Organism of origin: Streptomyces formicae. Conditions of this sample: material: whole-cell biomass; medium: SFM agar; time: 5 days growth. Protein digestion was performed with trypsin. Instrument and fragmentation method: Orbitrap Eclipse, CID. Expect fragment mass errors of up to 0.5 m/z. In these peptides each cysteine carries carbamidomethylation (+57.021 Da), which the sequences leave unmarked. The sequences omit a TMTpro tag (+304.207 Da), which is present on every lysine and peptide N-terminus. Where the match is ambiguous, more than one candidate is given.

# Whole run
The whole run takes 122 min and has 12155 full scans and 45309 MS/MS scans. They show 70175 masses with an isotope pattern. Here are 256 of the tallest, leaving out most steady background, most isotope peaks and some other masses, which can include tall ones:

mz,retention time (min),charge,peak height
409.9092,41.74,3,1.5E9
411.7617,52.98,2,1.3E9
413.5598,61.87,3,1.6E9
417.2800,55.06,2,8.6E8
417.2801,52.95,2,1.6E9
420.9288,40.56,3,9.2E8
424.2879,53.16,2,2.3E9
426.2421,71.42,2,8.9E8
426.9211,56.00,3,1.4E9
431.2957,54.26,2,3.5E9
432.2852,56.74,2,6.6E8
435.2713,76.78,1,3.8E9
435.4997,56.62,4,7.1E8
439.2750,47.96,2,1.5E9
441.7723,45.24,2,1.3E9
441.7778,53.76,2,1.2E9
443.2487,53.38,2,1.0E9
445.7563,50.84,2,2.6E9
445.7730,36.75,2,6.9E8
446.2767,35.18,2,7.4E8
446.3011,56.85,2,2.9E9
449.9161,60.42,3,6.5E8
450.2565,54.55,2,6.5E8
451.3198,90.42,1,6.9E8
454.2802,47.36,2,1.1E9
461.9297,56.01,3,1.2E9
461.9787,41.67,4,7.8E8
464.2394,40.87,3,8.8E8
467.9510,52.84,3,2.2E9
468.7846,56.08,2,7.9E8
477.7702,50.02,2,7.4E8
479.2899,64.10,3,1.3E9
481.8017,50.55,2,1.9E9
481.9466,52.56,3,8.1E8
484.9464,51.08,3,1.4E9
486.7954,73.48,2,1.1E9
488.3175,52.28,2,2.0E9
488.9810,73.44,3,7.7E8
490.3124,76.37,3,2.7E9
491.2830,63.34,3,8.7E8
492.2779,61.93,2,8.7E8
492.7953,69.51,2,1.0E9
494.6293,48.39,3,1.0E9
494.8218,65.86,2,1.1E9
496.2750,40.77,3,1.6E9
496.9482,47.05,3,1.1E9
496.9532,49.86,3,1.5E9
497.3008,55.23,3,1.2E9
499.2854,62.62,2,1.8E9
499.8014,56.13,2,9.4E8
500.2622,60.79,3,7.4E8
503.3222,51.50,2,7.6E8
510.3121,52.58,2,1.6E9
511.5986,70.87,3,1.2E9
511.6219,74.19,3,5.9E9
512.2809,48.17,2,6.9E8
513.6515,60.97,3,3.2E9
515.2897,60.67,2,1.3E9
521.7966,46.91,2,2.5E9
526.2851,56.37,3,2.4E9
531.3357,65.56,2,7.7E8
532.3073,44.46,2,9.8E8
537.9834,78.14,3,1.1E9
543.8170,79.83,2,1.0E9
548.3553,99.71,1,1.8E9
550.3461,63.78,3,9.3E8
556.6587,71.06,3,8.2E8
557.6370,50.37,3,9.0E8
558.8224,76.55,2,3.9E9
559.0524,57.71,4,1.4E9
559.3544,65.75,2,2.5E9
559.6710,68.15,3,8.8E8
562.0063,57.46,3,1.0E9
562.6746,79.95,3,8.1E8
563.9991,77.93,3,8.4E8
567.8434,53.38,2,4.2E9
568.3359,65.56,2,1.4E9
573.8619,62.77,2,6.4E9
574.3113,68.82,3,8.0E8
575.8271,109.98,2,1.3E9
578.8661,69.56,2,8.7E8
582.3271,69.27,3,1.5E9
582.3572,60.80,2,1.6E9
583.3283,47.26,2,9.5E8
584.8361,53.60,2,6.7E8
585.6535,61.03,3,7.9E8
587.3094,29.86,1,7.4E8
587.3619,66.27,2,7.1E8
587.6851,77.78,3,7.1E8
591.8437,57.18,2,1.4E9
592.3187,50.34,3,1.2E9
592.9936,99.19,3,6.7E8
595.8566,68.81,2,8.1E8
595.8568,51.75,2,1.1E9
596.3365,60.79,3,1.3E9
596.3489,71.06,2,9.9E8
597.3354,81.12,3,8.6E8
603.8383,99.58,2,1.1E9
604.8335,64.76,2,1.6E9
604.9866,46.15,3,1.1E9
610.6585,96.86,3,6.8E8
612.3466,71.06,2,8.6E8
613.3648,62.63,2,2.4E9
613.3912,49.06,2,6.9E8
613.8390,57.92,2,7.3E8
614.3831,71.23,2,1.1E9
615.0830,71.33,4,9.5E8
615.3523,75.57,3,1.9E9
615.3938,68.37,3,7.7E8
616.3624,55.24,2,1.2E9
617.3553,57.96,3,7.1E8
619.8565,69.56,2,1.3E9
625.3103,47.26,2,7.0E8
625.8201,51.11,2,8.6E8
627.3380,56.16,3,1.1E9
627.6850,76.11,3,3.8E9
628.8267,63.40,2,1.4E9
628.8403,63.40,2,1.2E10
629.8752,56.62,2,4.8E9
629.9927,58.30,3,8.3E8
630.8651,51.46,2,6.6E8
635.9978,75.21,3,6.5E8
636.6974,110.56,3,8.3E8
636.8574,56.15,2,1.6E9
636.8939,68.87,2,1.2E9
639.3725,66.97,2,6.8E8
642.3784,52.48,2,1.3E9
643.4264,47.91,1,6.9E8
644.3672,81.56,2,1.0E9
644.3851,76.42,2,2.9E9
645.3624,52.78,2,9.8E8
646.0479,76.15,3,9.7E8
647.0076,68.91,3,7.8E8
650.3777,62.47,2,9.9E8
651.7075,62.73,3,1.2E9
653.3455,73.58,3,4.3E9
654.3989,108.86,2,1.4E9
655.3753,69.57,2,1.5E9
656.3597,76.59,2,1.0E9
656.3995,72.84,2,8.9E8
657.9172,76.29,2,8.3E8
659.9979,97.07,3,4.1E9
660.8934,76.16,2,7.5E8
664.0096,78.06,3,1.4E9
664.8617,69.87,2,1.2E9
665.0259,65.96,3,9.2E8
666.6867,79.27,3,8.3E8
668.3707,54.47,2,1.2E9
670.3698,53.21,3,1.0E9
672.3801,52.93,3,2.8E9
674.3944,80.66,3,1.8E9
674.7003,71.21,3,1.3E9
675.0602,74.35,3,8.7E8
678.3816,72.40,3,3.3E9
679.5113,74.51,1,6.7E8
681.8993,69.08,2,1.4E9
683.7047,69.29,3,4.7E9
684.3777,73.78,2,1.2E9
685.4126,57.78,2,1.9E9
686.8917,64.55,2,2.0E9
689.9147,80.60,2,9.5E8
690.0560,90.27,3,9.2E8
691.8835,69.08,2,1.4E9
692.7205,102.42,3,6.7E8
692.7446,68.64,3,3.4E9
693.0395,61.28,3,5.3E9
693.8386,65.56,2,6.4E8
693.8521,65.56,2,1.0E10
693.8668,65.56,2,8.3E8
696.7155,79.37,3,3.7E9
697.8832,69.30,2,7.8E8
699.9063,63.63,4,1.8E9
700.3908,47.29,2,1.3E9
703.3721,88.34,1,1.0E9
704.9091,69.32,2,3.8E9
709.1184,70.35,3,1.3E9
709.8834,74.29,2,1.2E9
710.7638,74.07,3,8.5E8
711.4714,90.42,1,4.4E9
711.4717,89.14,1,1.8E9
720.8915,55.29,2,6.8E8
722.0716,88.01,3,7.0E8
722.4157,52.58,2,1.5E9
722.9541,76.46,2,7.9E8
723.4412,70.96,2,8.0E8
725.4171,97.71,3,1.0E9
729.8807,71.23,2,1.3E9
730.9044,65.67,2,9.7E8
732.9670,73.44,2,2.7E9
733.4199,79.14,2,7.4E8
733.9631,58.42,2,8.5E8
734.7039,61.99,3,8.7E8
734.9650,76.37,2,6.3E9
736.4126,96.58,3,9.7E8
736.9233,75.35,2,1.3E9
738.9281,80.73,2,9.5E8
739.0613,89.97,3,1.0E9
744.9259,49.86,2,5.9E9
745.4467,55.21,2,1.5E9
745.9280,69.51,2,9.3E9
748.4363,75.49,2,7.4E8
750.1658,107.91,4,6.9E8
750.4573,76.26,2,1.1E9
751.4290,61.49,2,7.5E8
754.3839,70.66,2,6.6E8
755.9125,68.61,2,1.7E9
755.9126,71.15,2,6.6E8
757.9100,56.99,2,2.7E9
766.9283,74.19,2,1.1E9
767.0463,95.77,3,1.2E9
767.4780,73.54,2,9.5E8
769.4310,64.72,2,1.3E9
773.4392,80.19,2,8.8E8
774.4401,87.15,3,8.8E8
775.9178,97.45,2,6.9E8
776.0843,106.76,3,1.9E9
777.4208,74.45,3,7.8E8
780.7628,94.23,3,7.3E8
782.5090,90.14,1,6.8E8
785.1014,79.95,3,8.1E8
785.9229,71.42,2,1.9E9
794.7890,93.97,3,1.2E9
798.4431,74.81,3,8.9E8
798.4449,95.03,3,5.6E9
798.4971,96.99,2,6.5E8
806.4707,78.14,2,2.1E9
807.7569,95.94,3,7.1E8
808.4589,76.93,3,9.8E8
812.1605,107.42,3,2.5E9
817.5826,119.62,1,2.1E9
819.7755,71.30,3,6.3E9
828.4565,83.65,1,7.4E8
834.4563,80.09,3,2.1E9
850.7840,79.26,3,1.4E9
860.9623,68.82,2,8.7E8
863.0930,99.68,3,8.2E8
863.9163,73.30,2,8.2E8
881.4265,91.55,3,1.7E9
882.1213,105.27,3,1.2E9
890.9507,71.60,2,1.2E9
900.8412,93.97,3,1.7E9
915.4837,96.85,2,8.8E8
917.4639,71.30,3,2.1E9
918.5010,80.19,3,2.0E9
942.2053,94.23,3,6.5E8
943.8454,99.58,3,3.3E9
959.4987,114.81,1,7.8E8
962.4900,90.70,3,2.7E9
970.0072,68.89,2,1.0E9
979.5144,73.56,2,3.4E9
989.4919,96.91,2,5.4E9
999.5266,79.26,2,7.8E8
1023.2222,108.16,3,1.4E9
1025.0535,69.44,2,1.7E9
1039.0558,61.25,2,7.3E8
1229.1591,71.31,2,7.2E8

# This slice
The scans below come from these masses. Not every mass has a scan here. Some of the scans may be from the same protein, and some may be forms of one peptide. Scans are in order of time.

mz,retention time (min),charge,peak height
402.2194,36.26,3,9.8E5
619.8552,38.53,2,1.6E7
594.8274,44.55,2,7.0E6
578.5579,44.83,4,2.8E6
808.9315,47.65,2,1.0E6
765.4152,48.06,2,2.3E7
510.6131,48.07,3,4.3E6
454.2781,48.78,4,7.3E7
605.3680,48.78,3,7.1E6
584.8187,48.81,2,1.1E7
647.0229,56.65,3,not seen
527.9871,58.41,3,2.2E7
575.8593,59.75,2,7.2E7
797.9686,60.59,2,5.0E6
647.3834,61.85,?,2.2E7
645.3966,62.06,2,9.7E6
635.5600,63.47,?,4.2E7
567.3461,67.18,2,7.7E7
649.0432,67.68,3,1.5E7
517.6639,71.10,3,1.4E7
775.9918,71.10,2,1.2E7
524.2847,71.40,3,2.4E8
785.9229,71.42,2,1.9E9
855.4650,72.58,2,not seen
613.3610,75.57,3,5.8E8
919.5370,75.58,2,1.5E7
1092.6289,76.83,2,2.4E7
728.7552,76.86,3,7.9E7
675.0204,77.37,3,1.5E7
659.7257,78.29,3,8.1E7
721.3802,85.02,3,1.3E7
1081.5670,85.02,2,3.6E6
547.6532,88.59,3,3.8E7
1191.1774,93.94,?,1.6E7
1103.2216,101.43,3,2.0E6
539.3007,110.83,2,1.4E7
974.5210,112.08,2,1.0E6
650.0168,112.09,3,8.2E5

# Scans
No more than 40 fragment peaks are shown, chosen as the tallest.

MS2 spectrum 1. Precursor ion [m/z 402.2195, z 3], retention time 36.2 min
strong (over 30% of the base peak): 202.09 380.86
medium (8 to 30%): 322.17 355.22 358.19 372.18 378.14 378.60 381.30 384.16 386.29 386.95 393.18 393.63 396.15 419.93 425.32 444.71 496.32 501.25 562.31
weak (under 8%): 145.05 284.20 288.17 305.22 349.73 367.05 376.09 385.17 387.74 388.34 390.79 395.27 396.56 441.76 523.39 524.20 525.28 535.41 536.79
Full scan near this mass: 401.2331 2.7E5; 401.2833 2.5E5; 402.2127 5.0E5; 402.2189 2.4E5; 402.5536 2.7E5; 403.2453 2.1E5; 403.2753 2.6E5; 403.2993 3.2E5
Possible identities:
#1 EGAM(ox)AHLR (fairly high)
Explained peaks:
288.17,y2
322.17,y5++
355.22,b4++
386.29,y7++
390.79,b5++
425.32,y3
496.32,y4
562.31,b3

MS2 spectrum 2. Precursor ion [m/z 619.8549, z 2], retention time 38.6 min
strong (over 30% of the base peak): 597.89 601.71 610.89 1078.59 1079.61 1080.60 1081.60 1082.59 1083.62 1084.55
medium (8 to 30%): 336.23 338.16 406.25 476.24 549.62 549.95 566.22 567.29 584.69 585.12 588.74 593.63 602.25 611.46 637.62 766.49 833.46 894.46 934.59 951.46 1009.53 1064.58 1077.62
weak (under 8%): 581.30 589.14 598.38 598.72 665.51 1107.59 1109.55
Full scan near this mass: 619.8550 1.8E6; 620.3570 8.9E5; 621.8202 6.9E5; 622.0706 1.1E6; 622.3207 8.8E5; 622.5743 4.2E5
Possible identities:
#1 TGTTTQGLR (high)
Explained peaks:
338.16,y6++
406.25,b1
610.89,parent-H2O++
665.51,b4
766.49,b5
833.46,y8
894.46,b6
934.59,b7-NH3
951.46,b7
1064.58,b8

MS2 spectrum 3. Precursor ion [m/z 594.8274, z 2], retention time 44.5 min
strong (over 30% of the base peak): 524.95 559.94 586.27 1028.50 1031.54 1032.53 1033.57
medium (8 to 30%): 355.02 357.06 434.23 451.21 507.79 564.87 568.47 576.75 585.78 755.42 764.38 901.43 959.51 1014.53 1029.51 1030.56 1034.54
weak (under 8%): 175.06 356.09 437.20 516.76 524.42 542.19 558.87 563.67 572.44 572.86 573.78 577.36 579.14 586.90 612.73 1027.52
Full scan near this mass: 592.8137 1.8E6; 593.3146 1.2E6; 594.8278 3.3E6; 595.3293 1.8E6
Possible identities:
#1 EGAMAHLR (fairly high)
Explained peaks:
175.06,y1
434.23,b1
451.21,b6++
507.79,b7++
586.27,parent-H2O++
755.42,y7
764.38,b5
901.43,b6
1014.53,b7

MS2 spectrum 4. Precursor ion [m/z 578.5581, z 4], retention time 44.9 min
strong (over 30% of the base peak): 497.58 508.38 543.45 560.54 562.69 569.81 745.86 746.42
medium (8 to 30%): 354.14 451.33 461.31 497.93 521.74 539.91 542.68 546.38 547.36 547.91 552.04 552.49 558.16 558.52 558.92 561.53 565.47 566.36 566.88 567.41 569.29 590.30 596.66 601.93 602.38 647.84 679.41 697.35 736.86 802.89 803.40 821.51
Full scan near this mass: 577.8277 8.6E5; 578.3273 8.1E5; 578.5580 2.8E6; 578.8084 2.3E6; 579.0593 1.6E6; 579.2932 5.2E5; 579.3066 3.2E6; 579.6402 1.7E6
Possible identities:
#1 GVVM(ox)NPVDHPHGGGEGK (high)
Explained peaks:
451.33,y1
461.31,b2
497.58,y12+++
508.38,y2
521.74,y8++
560.54,b3
561.53,b3 isotope
566.88,b8++
590.30,y9++
647.84,y10++
679.41,a4
697.35,y11++
745.86,y12++
802.89,y13++
821.51,b5

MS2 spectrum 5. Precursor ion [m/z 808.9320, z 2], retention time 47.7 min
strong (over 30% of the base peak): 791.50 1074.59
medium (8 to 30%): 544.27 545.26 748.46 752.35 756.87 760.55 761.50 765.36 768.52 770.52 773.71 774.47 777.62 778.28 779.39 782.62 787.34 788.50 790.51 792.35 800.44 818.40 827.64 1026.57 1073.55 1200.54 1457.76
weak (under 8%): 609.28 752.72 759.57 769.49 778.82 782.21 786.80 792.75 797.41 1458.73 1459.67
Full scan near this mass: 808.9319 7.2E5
Possible identities:
#1 LSSPAPTDAPNRS (low)
Explained peaks:
544.27,y5
760.55,b5
1073.55,b8

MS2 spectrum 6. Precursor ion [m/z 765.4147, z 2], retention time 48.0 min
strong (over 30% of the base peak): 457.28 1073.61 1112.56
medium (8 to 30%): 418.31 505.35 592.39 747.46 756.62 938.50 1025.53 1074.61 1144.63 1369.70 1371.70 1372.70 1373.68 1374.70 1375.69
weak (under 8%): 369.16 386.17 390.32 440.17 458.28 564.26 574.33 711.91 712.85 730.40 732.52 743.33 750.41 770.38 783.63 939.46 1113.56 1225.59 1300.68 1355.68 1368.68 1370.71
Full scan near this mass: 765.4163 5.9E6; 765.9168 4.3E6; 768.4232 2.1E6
Possible identities:
#1 LSSPAPTDAPNR (high)
Explained peaks:
369.16,y3-NH3
386.17,y3
390.32,a1
418.31,b1
440.17,y4-NH3
457.28,y4
458.28,y4 isotope
505.35,b2
564.26,a3
574.33,b3-H2O
592.39,b3
732.52,a5
756.62,parent-H2O++
770.38,y7
938.50,y9
939.46,y9 isotope
1025.53,y10
1073.61,b8
1074.61,b8 isotope
1112.56,y11
1113.56,y11 isotope
1144.63,b9
1355.68,b11

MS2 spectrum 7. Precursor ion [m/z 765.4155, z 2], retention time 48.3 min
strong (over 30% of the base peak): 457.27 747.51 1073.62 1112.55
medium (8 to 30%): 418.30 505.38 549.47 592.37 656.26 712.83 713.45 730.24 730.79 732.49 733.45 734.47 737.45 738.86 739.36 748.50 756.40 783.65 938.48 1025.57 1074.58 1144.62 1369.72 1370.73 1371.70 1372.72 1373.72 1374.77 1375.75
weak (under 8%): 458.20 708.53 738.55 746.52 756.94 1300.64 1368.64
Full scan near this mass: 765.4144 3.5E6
Same precursor as scan 6 and at about the same time. Shared peaks include scan 6's b2, b3, b8, b9, y4, y9, y10 and y11.
Possible identities:
#1 LSSPAPTDAPNR (fairly high)
Explained peaks:
418.30,b1
457.27,y4
458.20,y4 isotope
505.38,b2
592.37,b3
656.26,y6-NH3
732.49,a5
756.40,parent-H2O++
938.48,y9
1025.57,y10
1073.62,b8
1074.58,b8 isotope
1112.55,y11
1144.62,b9

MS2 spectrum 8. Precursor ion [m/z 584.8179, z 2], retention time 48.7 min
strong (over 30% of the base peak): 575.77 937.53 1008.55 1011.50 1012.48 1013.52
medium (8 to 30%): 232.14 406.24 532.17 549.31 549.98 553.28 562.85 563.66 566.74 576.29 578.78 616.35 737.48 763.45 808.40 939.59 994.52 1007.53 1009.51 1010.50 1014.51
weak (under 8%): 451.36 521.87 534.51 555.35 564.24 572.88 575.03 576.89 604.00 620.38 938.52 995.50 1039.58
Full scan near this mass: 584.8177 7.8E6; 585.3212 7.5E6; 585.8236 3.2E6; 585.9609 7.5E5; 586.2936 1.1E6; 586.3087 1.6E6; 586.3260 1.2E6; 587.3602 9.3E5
Possible identities:
#1 TFPSAEGR (high)
Explained peaks:
232.14,y2
406.24,b1
553.28,b2
575.77,parent-H2O++
616.35,y6
737.48,b4
763.45,y7
808.40,b5
937.53,b6
938.52,b6 isotope
994.52,b7
995.50,b7 isotope

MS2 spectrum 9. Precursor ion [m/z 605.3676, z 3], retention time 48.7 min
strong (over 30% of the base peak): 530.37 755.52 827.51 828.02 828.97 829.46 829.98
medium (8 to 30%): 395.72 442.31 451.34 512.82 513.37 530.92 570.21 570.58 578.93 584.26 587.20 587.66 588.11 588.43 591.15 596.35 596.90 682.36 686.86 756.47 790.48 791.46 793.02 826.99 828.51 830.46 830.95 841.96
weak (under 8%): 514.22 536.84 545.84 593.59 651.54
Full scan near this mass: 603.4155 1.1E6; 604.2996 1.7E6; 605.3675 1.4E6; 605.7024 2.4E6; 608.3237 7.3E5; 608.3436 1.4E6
Possible identities:
#1 HAIELRPGGGAK (high)
Explained peaks:
395.72,y6++
442.31,b1
451.34,y1
512.82,b6++
513.37,b2
514.22,b2 isotope
530.37,y8++
651.54,y10++
682.36,b11++
686.86,y11++
755.52,b4
756.47,b4 isotope
790.48,y6
791.46,y6 isotope

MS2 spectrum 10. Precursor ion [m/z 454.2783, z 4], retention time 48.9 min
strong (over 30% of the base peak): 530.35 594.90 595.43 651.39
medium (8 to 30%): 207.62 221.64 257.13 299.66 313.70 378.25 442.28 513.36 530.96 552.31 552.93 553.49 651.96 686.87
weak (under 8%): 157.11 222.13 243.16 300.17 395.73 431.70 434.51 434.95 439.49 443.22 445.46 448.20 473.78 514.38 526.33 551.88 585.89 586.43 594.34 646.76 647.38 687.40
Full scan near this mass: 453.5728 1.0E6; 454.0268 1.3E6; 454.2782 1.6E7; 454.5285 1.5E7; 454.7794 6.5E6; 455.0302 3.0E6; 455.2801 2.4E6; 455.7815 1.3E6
The same neutral mass as scan 9, at another charge and at about the same time. Shared peaks include that scan's b1, b2, y6++, y8++, y10++ and y11++.
Possible identities:
#1 HAIELRPGGGAK (high)
Explained peaks:
221.64,b1++
257.13,b2++
313.70,b3++
378.25,b4++
395.73,y6++
442.28,b1
443.22,b1 isotope
473.78,y7++
513.36,b2
514.38,b2 isotope
530.35,y8++
552.31,b7-H2O++
594.90,y9++
651.39,y10++
686.87,y11++

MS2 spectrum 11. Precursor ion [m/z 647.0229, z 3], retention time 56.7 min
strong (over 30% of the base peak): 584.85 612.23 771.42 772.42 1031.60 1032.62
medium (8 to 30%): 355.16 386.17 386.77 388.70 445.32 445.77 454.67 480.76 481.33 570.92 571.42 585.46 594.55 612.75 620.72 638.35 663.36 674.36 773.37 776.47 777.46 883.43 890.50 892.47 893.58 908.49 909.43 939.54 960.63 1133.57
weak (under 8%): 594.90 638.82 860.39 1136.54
Possible identities:
#1 TQELLAAHPPATTER (high)
Explained peaks:
386.17,y7++
388.70,y11+++ or b4++
454.67,y8++
584.85,b8++
638.82,y12++
663.36,b3
674.36,y6
771.42,y7
772.42,y7 isotope
776.47,b4
883.43,b14++
890.50,y8-H2O
908.49,y8
960.63,b6
1031.60,b7

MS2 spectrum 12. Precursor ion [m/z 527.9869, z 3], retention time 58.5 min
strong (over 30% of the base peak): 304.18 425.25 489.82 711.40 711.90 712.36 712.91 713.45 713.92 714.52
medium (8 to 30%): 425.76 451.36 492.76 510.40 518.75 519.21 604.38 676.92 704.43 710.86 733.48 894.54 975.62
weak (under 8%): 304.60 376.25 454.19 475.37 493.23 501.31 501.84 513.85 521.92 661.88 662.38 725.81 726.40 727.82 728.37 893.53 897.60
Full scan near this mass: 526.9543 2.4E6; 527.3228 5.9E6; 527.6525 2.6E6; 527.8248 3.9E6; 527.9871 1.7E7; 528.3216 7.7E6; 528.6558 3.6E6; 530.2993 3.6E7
Possible identities:
#1 GIEELEKR (fairly high)
Explained peaks:
304.18,y2++
425.25,y4++
475.37,b2
489.82,y5++
604.38,b3
704.43,b7++
733.48,b4
975.62,b6

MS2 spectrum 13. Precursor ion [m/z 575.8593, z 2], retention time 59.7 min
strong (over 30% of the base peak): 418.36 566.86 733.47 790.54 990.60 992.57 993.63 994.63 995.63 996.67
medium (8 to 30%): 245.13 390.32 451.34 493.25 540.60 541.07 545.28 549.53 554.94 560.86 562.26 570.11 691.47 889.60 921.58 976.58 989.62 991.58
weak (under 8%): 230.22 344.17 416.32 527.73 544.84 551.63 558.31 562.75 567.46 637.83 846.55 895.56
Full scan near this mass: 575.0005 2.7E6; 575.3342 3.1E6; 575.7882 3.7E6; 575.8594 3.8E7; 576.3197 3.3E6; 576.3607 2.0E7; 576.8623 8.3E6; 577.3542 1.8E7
Possible identities:
#1 ISSVVVSR (high)
Explained peaks:
245.13,y2-NH3
344.17,y3-NH3
390.32,a1
418.36,b1
566.86,parent-H2O++
691.47,b4
733.47,y7
790.54,b5
889.60,b6
976.58,b7

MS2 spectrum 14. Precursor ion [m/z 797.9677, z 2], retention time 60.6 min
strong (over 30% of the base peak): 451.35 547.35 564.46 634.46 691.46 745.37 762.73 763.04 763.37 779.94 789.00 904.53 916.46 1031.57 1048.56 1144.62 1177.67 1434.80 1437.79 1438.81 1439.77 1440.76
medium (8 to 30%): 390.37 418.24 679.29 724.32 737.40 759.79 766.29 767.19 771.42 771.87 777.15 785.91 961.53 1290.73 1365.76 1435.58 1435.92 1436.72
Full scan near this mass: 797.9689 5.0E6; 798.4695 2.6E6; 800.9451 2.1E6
Possible identities:
#1 IESGPGADIK (high)
Explained peaks:
390.37,a1
418.24,b1
451.35,y1
547.35,b2
564.46,y2
634.46,b3
679.29,y3
691.46,b4
771.42,b5-NH3
789.00,parent-H2O++
904.53,y6
916.46,b7
961.53,y7
1031.57,b8
1048.56,y8
1144.62,b9
1177.67,y9

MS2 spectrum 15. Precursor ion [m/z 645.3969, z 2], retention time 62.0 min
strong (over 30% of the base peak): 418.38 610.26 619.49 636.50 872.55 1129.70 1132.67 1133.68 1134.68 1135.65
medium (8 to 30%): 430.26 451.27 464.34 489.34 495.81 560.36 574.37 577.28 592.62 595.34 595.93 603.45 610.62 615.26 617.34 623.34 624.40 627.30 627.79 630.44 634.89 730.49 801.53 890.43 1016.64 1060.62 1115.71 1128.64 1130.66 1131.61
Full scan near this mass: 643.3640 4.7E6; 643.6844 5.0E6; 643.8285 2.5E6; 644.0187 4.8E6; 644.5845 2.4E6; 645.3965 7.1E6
Possible identities:
#1 LAAGVASAAVR (fairly high)
Explained peaks:
418.38,b1
489.34,b2
560.36,b3
574.37,y6
617.34,b4
636.50,parent-H2O++
730.49,y8
801.53,y9
872.55,y10
1016.64,b9
1115.71,b10

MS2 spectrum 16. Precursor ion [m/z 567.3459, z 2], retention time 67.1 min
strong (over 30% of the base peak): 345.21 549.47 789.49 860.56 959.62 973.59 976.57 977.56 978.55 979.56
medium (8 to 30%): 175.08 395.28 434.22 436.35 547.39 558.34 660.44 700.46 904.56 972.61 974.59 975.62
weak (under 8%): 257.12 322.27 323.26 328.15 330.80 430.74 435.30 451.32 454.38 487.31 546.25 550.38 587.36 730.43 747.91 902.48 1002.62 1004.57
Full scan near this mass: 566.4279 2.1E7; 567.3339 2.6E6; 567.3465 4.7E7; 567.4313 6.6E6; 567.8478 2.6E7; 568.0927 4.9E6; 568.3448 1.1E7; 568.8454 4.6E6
Possible identities:
#1 EILEAVR (medium)
#2 ELLEAVR (very low)
Explained peaks under the best match:
175.08,y1
257.12,y2-NH3
328.15,y3-NH3
345.21,y3
434.22,b1
435.30,b1 isotope
547.39,b2
558.34,parent-H2O++
587.36,y5
660.44,b3
700.46,y6
789.49,b4
860.56,b5
959.62,b6

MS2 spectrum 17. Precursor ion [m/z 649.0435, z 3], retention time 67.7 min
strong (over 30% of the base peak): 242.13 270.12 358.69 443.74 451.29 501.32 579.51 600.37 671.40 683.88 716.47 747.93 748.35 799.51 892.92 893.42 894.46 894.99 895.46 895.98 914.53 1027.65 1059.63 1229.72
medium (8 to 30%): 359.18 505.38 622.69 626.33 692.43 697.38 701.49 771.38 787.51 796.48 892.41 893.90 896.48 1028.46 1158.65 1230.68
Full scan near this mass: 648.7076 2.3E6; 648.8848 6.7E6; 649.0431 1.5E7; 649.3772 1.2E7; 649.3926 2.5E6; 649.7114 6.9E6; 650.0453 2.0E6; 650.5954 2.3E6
Possible identities:
#1 VTPVGWDVAHQK (high)
Explained peaks:
359.18,y3++
451.29,y1
501.32,y6++
505.38,b2
579.51,y2
622.69,y8++
683.88,b10++
701.49,b4
716.47,y3
747.93,b11++
771.38,y11++
787.51,y4
1059.63,b7
1158.65,b8
1229.72,b9
1230.68,b9 isotope

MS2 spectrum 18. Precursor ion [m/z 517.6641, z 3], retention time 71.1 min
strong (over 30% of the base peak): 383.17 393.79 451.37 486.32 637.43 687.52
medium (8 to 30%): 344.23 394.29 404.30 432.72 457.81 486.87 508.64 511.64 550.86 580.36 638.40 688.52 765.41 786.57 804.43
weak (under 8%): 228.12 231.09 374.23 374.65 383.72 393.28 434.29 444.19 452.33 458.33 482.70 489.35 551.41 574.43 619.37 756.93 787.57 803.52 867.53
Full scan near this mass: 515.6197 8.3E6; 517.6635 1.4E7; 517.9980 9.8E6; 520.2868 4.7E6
Possible identities:
#1 VAVLVQGEK (high)
Explained peaks:
344.23,b4++
374.23,y4-H2O++
383.17,y4++
393.79,b5++
404.30,b1
432.72,y5++
434.29,y1-NH3
451.37,y1
452.33,y1 isotope
457.81,b6++
486.32,b7++
489.35,y6++
511.64,parent-H2O+++
550.86,b8++
580.36,y2
619.37,y3-H2O
637.43,y3
638.40,y3 isotope
687.52,b4
688.52,b4 isotope
765.41,y4
786.57,b5
787.57,b5 isotope

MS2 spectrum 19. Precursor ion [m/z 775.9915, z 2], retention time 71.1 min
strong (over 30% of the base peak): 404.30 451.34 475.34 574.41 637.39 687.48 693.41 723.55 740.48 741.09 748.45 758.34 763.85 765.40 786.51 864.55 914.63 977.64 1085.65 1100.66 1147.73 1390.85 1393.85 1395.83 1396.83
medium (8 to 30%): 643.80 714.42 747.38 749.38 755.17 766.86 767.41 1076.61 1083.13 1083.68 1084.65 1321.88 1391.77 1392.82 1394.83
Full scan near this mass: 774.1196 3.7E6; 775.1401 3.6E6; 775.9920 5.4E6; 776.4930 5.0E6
Same neutral mass as scan 18, in a different charge state and at about the same time. The peaks in common include scan 18's b1, b4, b5, y1, y3 and y4.
Possible identities:
#1 VAVLVQGEK (high)
Explained peaks:
404.30,b1
451.34,y1
475.34,b2
574.41,b3
637.39,y3
687.48,b4
747.38,y4-H2O
765.40,y4
766.86,parent-H2O++
786.51,b5
864.55,y5
914.63,b6
977.64,y6
1076.61,y7
1083.68,b8-NH3
1100.66,b8
1147.73,y8

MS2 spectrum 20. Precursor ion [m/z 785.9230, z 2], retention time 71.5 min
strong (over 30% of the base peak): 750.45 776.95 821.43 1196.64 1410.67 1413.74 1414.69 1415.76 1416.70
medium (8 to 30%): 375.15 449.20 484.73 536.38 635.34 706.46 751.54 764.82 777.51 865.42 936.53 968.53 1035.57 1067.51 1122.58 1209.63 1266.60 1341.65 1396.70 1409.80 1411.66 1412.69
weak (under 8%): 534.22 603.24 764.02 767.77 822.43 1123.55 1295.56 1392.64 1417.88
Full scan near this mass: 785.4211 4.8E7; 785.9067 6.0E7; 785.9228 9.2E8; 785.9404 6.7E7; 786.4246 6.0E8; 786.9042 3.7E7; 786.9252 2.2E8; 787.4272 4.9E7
Possible identities:
#1 GSSVADFVEVTR (high)
Explained peaks:
375.15,y3
449.20,b2
536.38,b3
603.24,y5
635.34,b4
706.46,b5
750.45,y6
751.54,y6 isotope
776.95,parent-H2O++
821.43,b6
822.43,b6 isotope
865.42,y7
936.53,y8
968.53,b7
1035.57,y9
1067.51,b8
1122.58,y10
1123.55,y10 isotope
1196.64,b9
1209.63,y11
1295.56,b10
1396.70,b11

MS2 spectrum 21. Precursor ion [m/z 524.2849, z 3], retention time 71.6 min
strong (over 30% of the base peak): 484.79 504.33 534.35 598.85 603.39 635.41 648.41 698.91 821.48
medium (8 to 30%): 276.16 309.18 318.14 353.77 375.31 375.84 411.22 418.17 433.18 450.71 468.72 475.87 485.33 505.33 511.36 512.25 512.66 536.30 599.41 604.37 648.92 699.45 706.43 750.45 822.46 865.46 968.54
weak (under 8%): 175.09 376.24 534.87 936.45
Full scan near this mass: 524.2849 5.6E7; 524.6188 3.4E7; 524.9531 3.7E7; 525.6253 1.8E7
The same neutral mass as scan 20, at another charge and at about the same time. Shared peaks include scan 20's b5, b6, b7, y3, y5, y6, y7 and y8.
Possible identities:
#1 GSSVADFVEVTR (high)
Explained peaks:
175.09,y1
276.16,y2
353.77,b5++
375.31,y3
375.84,y6++
411.22,b6++
433.18,y7++
468.72,y8++
475.87,b7-H2O++
484.79,b7++
504.33,y4
505.33,y4 isotope
534.35,b8++
536.30,b3
598.85,b9++
603.39,y5
604.37,y5 isotope
635.41,b4
648.41,b10++
698.91,b11++
706.43,b5
750.45,y6
821.48,b6
822.46,b6 isotope
865.46,y7
936.45,y8
968.54,b7

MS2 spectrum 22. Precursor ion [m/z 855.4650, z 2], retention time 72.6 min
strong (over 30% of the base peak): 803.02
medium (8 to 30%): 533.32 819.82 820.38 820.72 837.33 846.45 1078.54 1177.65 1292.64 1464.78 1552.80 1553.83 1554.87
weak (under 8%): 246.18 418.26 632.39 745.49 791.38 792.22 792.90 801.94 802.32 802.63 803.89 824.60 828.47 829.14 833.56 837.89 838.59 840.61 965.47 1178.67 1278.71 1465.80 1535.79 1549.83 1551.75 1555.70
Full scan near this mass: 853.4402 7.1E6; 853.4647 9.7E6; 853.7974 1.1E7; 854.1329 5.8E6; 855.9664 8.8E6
Possible identities:
#1 LDVLTTTTEADAR (high)
Explained peaks:
246.18,y2
418.26,b1
533.32,b2
632.39,b3
745.49,b4
828.47,b5-H2O
965.47,y9
1078.54,y10
1177.65,y11
1178.67,y11 isotope
1278.71,b9
1292.64,y12
1464.78,b11
1465.80,b11 isotope
1535.79,b12

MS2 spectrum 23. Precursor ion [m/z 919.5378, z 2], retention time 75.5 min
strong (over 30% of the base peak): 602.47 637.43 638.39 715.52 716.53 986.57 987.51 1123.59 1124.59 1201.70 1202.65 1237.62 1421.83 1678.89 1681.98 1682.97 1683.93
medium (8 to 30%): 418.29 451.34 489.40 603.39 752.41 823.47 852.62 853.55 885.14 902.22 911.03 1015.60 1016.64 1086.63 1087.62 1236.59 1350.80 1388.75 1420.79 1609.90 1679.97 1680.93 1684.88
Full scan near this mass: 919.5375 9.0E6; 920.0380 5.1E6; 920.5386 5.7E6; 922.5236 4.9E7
Possible identities:
#1 IALLHYADGEK (high)
Explained peaks:
418.29,b1
451.34,y1
489.40,b2
602.47,b3
637.43,y3
638.39,y3 isotope
715.52,b4
716.53,b4 isotope
752.41,y4
823.47,y5
852.62,b5
986.57,y6
1015.60,b6
1086.63,b7
1123.59,y7
1201.70,b8
1236.59,y8
1420.79,y10

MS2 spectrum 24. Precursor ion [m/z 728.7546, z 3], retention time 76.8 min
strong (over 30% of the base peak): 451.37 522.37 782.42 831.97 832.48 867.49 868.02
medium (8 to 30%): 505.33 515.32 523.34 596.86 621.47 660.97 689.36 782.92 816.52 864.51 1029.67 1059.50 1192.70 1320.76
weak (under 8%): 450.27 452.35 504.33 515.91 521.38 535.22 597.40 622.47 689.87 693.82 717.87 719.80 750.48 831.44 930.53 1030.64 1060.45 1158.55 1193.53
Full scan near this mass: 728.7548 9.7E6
Possible identities:
#1 SIPTLNVYQGGEVAK (high)
Explained peaks:
451.37,y1
452.35,y1 isotope
504.33,y2-H2O
505.33,b2
515.32,b7++
522.37,y2
523.34,y2 isotope
596.86,b8++
621.47,y3
622.47,y3 isotope
660.97,b9++
689.36,b10++
717.87,b11++
750.48,y4
782.42,b12++
816.52,b5
831.97,b13++
864.51,y6
867.49,b14++
930.53,b6
1029.67,b7
1030.64,b7 isotope
1192.70,b8
1193.53,b8 isotope
1320.76,b9

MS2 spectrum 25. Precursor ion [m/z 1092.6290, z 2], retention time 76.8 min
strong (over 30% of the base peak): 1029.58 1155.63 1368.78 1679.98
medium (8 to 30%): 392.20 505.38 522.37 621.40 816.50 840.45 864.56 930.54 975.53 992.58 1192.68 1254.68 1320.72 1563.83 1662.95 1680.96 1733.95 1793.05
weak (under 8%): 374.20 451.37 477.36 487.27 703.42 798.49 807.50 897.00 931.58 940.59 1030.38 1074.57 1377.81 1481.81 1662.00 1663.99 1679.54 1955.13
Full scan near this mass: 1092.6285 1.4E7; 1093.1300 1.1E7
The same neutral mass as scan 24, at another charge and at about the same time. Shared peaks include scan 24's b6, b7, b8, b9, y1, y2, y3 and y6.
Possible identities:
#1 SIPTLNVYQGGEVAK (high)
Explained peaks:
392.20,b1
451.37,y1
477.36,a2
487.27,b2-H2O
505.38,b2
522.37,y2
621.40,y3
703.42,b4
798.49,b5-H2O
807.50,y5
816.50,b5
840.45,y13++
864.56,y6
897.00,y14++
930.54,b6
931.58,b6 isotope
975.53,y7-NH3
992.58,y7
1029.58,b7
1030.38,b7 isotope
1155.63,y8
1192.68,b8
1254.68,y9
1320.72,b9
1368.78,y10
1377.81,b10
1481.81,y11
1563.83,b12
1662.00,y13-H2O
1662.95,b13
1663.99,b13 isotope
1679.98,y13
1680.96,y13 isotope
1733.95,b14
1793.05,y14

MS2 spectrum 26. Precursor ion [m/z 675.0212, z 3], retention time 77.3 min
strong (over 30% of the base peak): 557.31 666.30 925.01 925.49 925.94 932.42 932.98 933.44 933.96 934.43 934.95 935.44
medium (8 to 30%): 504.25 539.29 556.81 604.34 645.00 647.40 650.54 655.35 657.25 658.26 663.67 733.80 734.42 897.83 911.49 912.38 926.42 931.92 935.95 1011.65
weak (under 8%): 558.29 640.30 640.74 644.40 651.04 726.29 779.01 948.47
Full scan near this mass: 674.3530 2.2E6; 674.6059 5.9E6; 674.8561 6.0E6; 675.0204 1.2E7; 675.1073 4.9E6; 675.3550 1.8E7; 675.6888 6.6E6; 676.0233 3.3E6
Possible identities:
#1 YAWGEVWNRPGLDR (low)
Explained peaks:
539.29,b2
556.81,y9++
557.31,y5
558.29,y5 isotope
640.74,y11-H2O++
733.80,b9++ or y12-H2O++
911.49,b5
912.38,b5 isotope
925.01,b13++

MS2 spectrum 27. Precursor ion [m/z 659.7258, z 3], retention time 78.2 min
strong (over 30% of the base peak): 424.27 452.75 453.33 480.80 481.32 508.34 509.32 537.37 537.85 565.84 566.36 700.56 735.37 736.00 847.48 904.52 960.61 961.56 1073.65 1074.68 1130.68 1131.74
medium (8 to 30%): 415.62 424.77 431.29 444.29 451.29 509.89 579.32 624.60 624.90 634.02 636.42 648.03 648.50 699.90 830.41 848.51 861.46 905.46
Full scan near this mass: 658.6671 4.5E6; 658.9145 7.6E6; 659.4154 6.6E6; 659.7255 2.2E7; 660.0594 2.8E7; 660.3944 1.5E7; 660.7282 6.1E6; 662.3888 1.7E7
Possible identities:
#1 EGTVLGVLGPNGAGK (fairly high)
Explained peaks:
424.27,y6++
431.29,b6++
451.29,y1
452.75,y7++
480.80,b7++
508.34,y2
537.37,b8++
565.84,b9++
579.32,y3
636.42,y4
699.90,b12++
735.37,b13++
830.41,y6-NH3
847.48,y6
848.51,y6 isotope
861.46,b6
904.52,y7
905.46,y7 isotope
960.61,b7
1073.65,b8
1130.68,b9

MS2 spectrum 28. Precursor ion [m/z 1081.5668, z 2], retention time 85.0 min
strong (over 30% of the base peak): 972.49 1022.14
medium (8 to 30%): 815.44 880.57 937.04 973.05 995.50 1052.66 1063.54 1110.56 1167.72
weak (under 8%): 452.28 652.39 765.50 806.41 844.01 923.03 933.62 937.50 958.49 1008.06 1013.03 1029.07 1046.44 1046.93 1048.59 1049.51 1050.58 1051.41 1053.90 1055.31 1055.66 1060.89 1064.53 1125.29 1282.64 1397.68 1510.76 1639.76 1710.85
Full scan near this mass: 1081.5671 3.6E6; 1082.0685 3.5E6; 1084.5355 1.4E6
Possible identities:
#1 FAELDDDSKGWAVT (high)
Explained peaks:
452.28,b1
652.39,b3
765.50,b4
815.44,b9++
844.01,b10++
880.57,b5
937.04,b11++
972.49,b12++
995.50,b6
1022.14,b13++
1052.66,y7
1110.56,b7
1167.72,y8
1282.64,y9
1397.68,y10
1510.76,y11
1639.76,y12
1710.85,y13

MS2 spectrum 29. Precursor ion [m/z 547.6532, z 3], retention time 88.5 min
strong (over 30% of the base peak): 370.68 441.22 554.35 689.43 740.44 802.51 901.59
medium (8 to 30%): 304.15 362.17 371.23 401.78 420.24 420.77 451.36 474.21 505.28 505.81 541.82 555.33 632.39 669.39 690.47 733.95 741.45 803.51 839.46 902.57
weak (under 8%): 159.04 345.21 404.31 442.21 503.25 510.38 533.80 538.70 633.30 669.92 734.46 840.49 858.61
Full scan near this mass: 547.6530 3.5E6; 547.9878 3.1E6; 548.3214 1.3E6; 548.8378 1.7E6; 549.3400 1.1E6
Possible identities:
#1 VIDGLVWLHER (high)
Explained peaks:
159.04,immonium W
304.15,y2
345.21,b4++
362.17,y5-NH3++ or y5-H2O++
370.68,y5++
401.78,b5++
404.31,b1
420.24,y6++
441.22,y3
442.21,y3 isotope
451.36,b6++
505.28,y8++
541.82,parent-H2O+++
554.35,y4
555.33,y4 isotope
632.39,b3
633.30,b3 isotope
669.39,b9++
689.43,b4
690.47,b4 isotope
733.95,b10++
740.44,y5
741.45,y5 isotope
802.51,b5
803.51,b5 isotope
839.46,y6
840.49,y6 isotope
901.59,b6
902.57,b6 isotope

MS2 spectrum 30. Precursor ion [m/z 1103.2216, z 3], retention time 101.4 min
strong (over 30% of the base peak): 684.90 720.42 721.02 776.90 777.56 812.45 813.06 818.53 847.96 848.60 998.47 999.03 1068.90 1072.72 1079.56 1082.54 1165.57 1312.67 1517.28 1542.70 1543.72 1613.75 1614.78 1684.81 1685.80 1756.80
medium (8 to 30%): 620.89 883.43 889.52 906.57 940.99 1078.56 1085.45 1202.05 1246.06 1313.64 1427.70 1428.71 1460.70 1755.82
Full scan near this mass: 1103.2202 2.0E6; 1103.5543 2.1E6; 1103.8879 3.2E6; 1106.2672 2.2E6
Possible identities:
#1 EVLGDAHVDQALAAADDFSGDFQELITR (high)
Explained peaks:
620.89,b9++
684.90,b10++
720.42,b11++
776.90,b12++
812.45,b13++
818.53,b5
847.96,b14++
883.43,b15++
889.52,b6
906.57,y7
940.99,b16++
998.47,b17++
1078.56,y9
1165.57,y10
1202.05,b21++
1246.06,y23++
1312.67,y11
1313.64,y11 isotope
1427.70,y12
1428.71,y12 isotope
1460.70,b25++
1542.70,y13
1543.72,y13 isotope
1613.75,y14
1614.78,y14 isotope
1684.81,y15
1685.80,y15 isotope
1755.82,y16

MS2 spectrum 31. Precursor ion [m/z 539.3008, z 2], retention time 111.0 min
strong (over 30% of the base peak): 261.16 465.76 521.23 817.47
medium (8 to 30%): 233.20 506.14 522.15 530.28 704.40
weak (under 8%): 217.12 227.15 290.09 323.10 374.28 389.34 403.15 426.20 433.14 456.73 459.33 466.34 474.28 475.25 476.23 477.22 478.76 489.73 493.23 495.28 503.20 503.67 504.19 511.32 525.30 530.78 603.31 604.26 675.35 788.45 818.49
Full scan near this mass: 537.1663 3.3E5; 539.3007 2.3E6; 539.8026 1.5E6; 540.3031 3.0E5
Possible identities: unassigned

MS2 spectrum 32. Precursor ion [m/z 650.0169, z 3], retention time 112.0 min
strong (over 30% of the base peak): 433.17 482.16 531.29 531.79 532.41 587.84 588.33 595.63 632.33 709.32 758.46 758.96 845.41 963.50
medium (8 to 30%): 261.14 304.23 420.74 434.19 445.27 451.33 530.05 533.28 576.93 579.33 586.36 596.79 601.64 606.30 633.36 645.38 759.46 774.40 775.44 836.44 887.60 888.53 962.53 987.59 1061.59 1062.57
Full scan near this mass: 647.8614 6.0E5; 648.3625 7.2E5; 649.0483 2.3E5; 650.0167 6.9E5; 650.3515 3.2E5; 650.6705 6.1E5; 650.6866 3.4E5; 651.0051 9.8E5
Possible identities:
#1 QLWDDVLELVEER (high)
Explained peaks:
304.23,y2
433.17,y3
434.19,y3 isotope
531.29,b6++
532.41,y4
533.28,y4 isotope
587.84,b7++
645.38,y5
709.32,b9++
758.46,y12++ or b10++
774.40,y6
775.44,y6 isotope
887.60,y7 or b12++
962.53,b5
1061.59,b6

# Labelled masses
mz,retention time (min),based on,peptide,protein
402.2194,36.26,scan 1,EGAM(ox)AHLR,rplB
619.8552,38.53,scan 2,TGTTTQGLR,Phosphodiesterase (A0A291QHK1)
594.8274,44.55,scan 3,EGAMAHLR,rplB
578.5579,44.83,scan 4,GVVM(ox)NPVDHPHGGGEGK,rplB
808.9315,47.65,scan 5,LSSPAPTDAPNRS (only a guess),"HTH gntR-type domain-containing protein (A0A291Q943), if the peptide is right"
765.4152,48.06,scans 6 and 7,LSSPAPTDAPNR,HTH gntR-type domain-containing protein (A0A291Q943)
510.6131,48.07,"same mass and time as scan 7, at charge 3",LSSPAPTDAPNR,HTH gntR-type domain-containing protein (A0A291Q943)
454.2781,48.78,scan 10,HAIELRPGGGAK,rplB
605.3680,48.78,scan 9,HAIELRPGGGAK,rplB
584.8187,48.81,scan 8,TFPSAEGR,D-inositol 3-phosphate glycosyltransferase (A0A291Q597)
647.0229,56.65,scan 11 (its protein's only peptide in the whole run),TQELLAAHPPATTER,Putative acyl-CoA dehydrogenase (A0A291Q2U4) (rests on one peptide)
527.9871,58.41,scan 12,GIEELEKR,CopG family transcriptional regulator (A0ABY3WZ18)
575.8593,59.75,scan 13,ISSVVVSR,Phosphodiesterase (A0A291QHK1)
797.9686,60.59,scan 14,IESGPGADIK,rplB
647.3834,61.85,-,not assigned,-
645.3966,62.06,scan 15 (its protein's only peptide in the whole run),LAAGVASAAVR,"Transcriptional regulator, TetR family (A0A291QAC8) (rests on one peptide)"
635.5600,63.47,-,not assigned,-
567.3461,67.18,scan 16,EILEAVR (I or L uncertain),HTH gntR-type domain-containing protein (A0A291Q943)
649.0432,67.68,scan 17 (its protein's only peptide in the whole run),VTPVGWDVAHQK,"N-Acetyl-D-glucosamine ABC transport system, sugar-binding protein (A0A291QFC3) (rests on one peptide)"
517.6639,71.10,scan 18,VAVLVQGEK,Branched-chain amino acid transport ATP-binding protein LivG (A0A291Q666)
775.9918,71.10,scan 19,VAVLVQGEK,Branched-chain amino acid transport ATP-binding protein LivG (A0A291Q666)
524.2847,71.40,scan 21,GSSVADFVEVTR,rplB
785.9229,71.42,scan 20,GSSVADFVEVTR,rplB
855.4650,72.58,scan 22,LDVLTTTTEADAR,D-inositol 3-phosphate glycosyltransferase (A0A291Q597)
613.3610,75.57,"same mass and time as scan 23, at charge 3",IALLHYADGEK,rplB
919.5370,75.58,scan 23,IALLHYADGEK,rplB
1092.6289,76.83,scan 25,SIPTLNVYQGGEVAK,Thioredoxin (A0A291QBS1)
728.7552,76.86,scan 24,SIPTLNVYQGGEVAK,Thioredoxin (A0A291QBS1)
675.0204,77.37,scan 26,YAWGEVWNRPGLDR (only a guess),"Decarboxylase (A0A291QIY7), if the peptide is right"
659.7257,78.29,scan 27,EGTVLGVLGPNGAGK,ABC-type xenobiotic transporter (A0A291Q705)
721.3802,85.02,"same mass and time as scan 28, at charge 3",FAELDDDSKGWAVT,Chitin binding protein (A0A291Q2U6)
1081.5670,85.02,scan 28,FAELDDDSKGWAVT,Chitin binding protein (A0A291Q2U6)
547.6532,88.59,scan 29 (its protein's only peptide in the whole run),VIDGLVWLHER,"Polysaccharide lyase, family 8 (A0A291QIH0) (rests on one peptide)"
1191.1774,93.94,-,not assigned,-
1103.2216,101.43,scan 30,EVLGDAHVDQALAAADDFSGDFQELITR,Decarboxylase (A0A291QIY7)
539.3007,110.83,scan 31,not assigned,-
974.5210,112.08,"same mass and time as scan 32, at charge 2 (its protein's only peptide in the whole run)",QLWDDVLELVEER,DUF262 domain-containing protein (A0A291QH59) (rests on one peptide)
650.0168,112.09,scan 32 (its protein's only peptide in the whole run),QLWDDVLELVEER,DUF262 domain-containing protein (A0A291QH59) (rests on one peptide)

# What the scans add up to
- Scans 1, 3, 4, 9, 10, 14, 20, 21 and 23: 6 peptides of Large ribosomal subunit protein uL2 (rplB, A0A291QE81). These scans cover residues 15-26, 92-102, 117-126, 143-154, 169-176 and 223-239 of its 278 residues.
- Scans 2 and 13: 2 peptides of Phosphodiesterase (KY5_5979, A0A291QHK1). These scans cover residues 4-12 and 99-106 of its 195 residues.
- Scans 6, 7 and 16: 2 peptides of HTH gntR-type domain-containing protein (KY5_2987, A0A291Q943). These scans cover residues 194-200 and 222-233 of its 237 residues. Scan 5 may belong here too.
- Scans 8 and 22: 2 peptides of D-inositol 3-phosphate glycosyltransferase (KY5_1645c, A0A291Q597). These scans cover residues 81-88 and 159-171 of its 424 residues.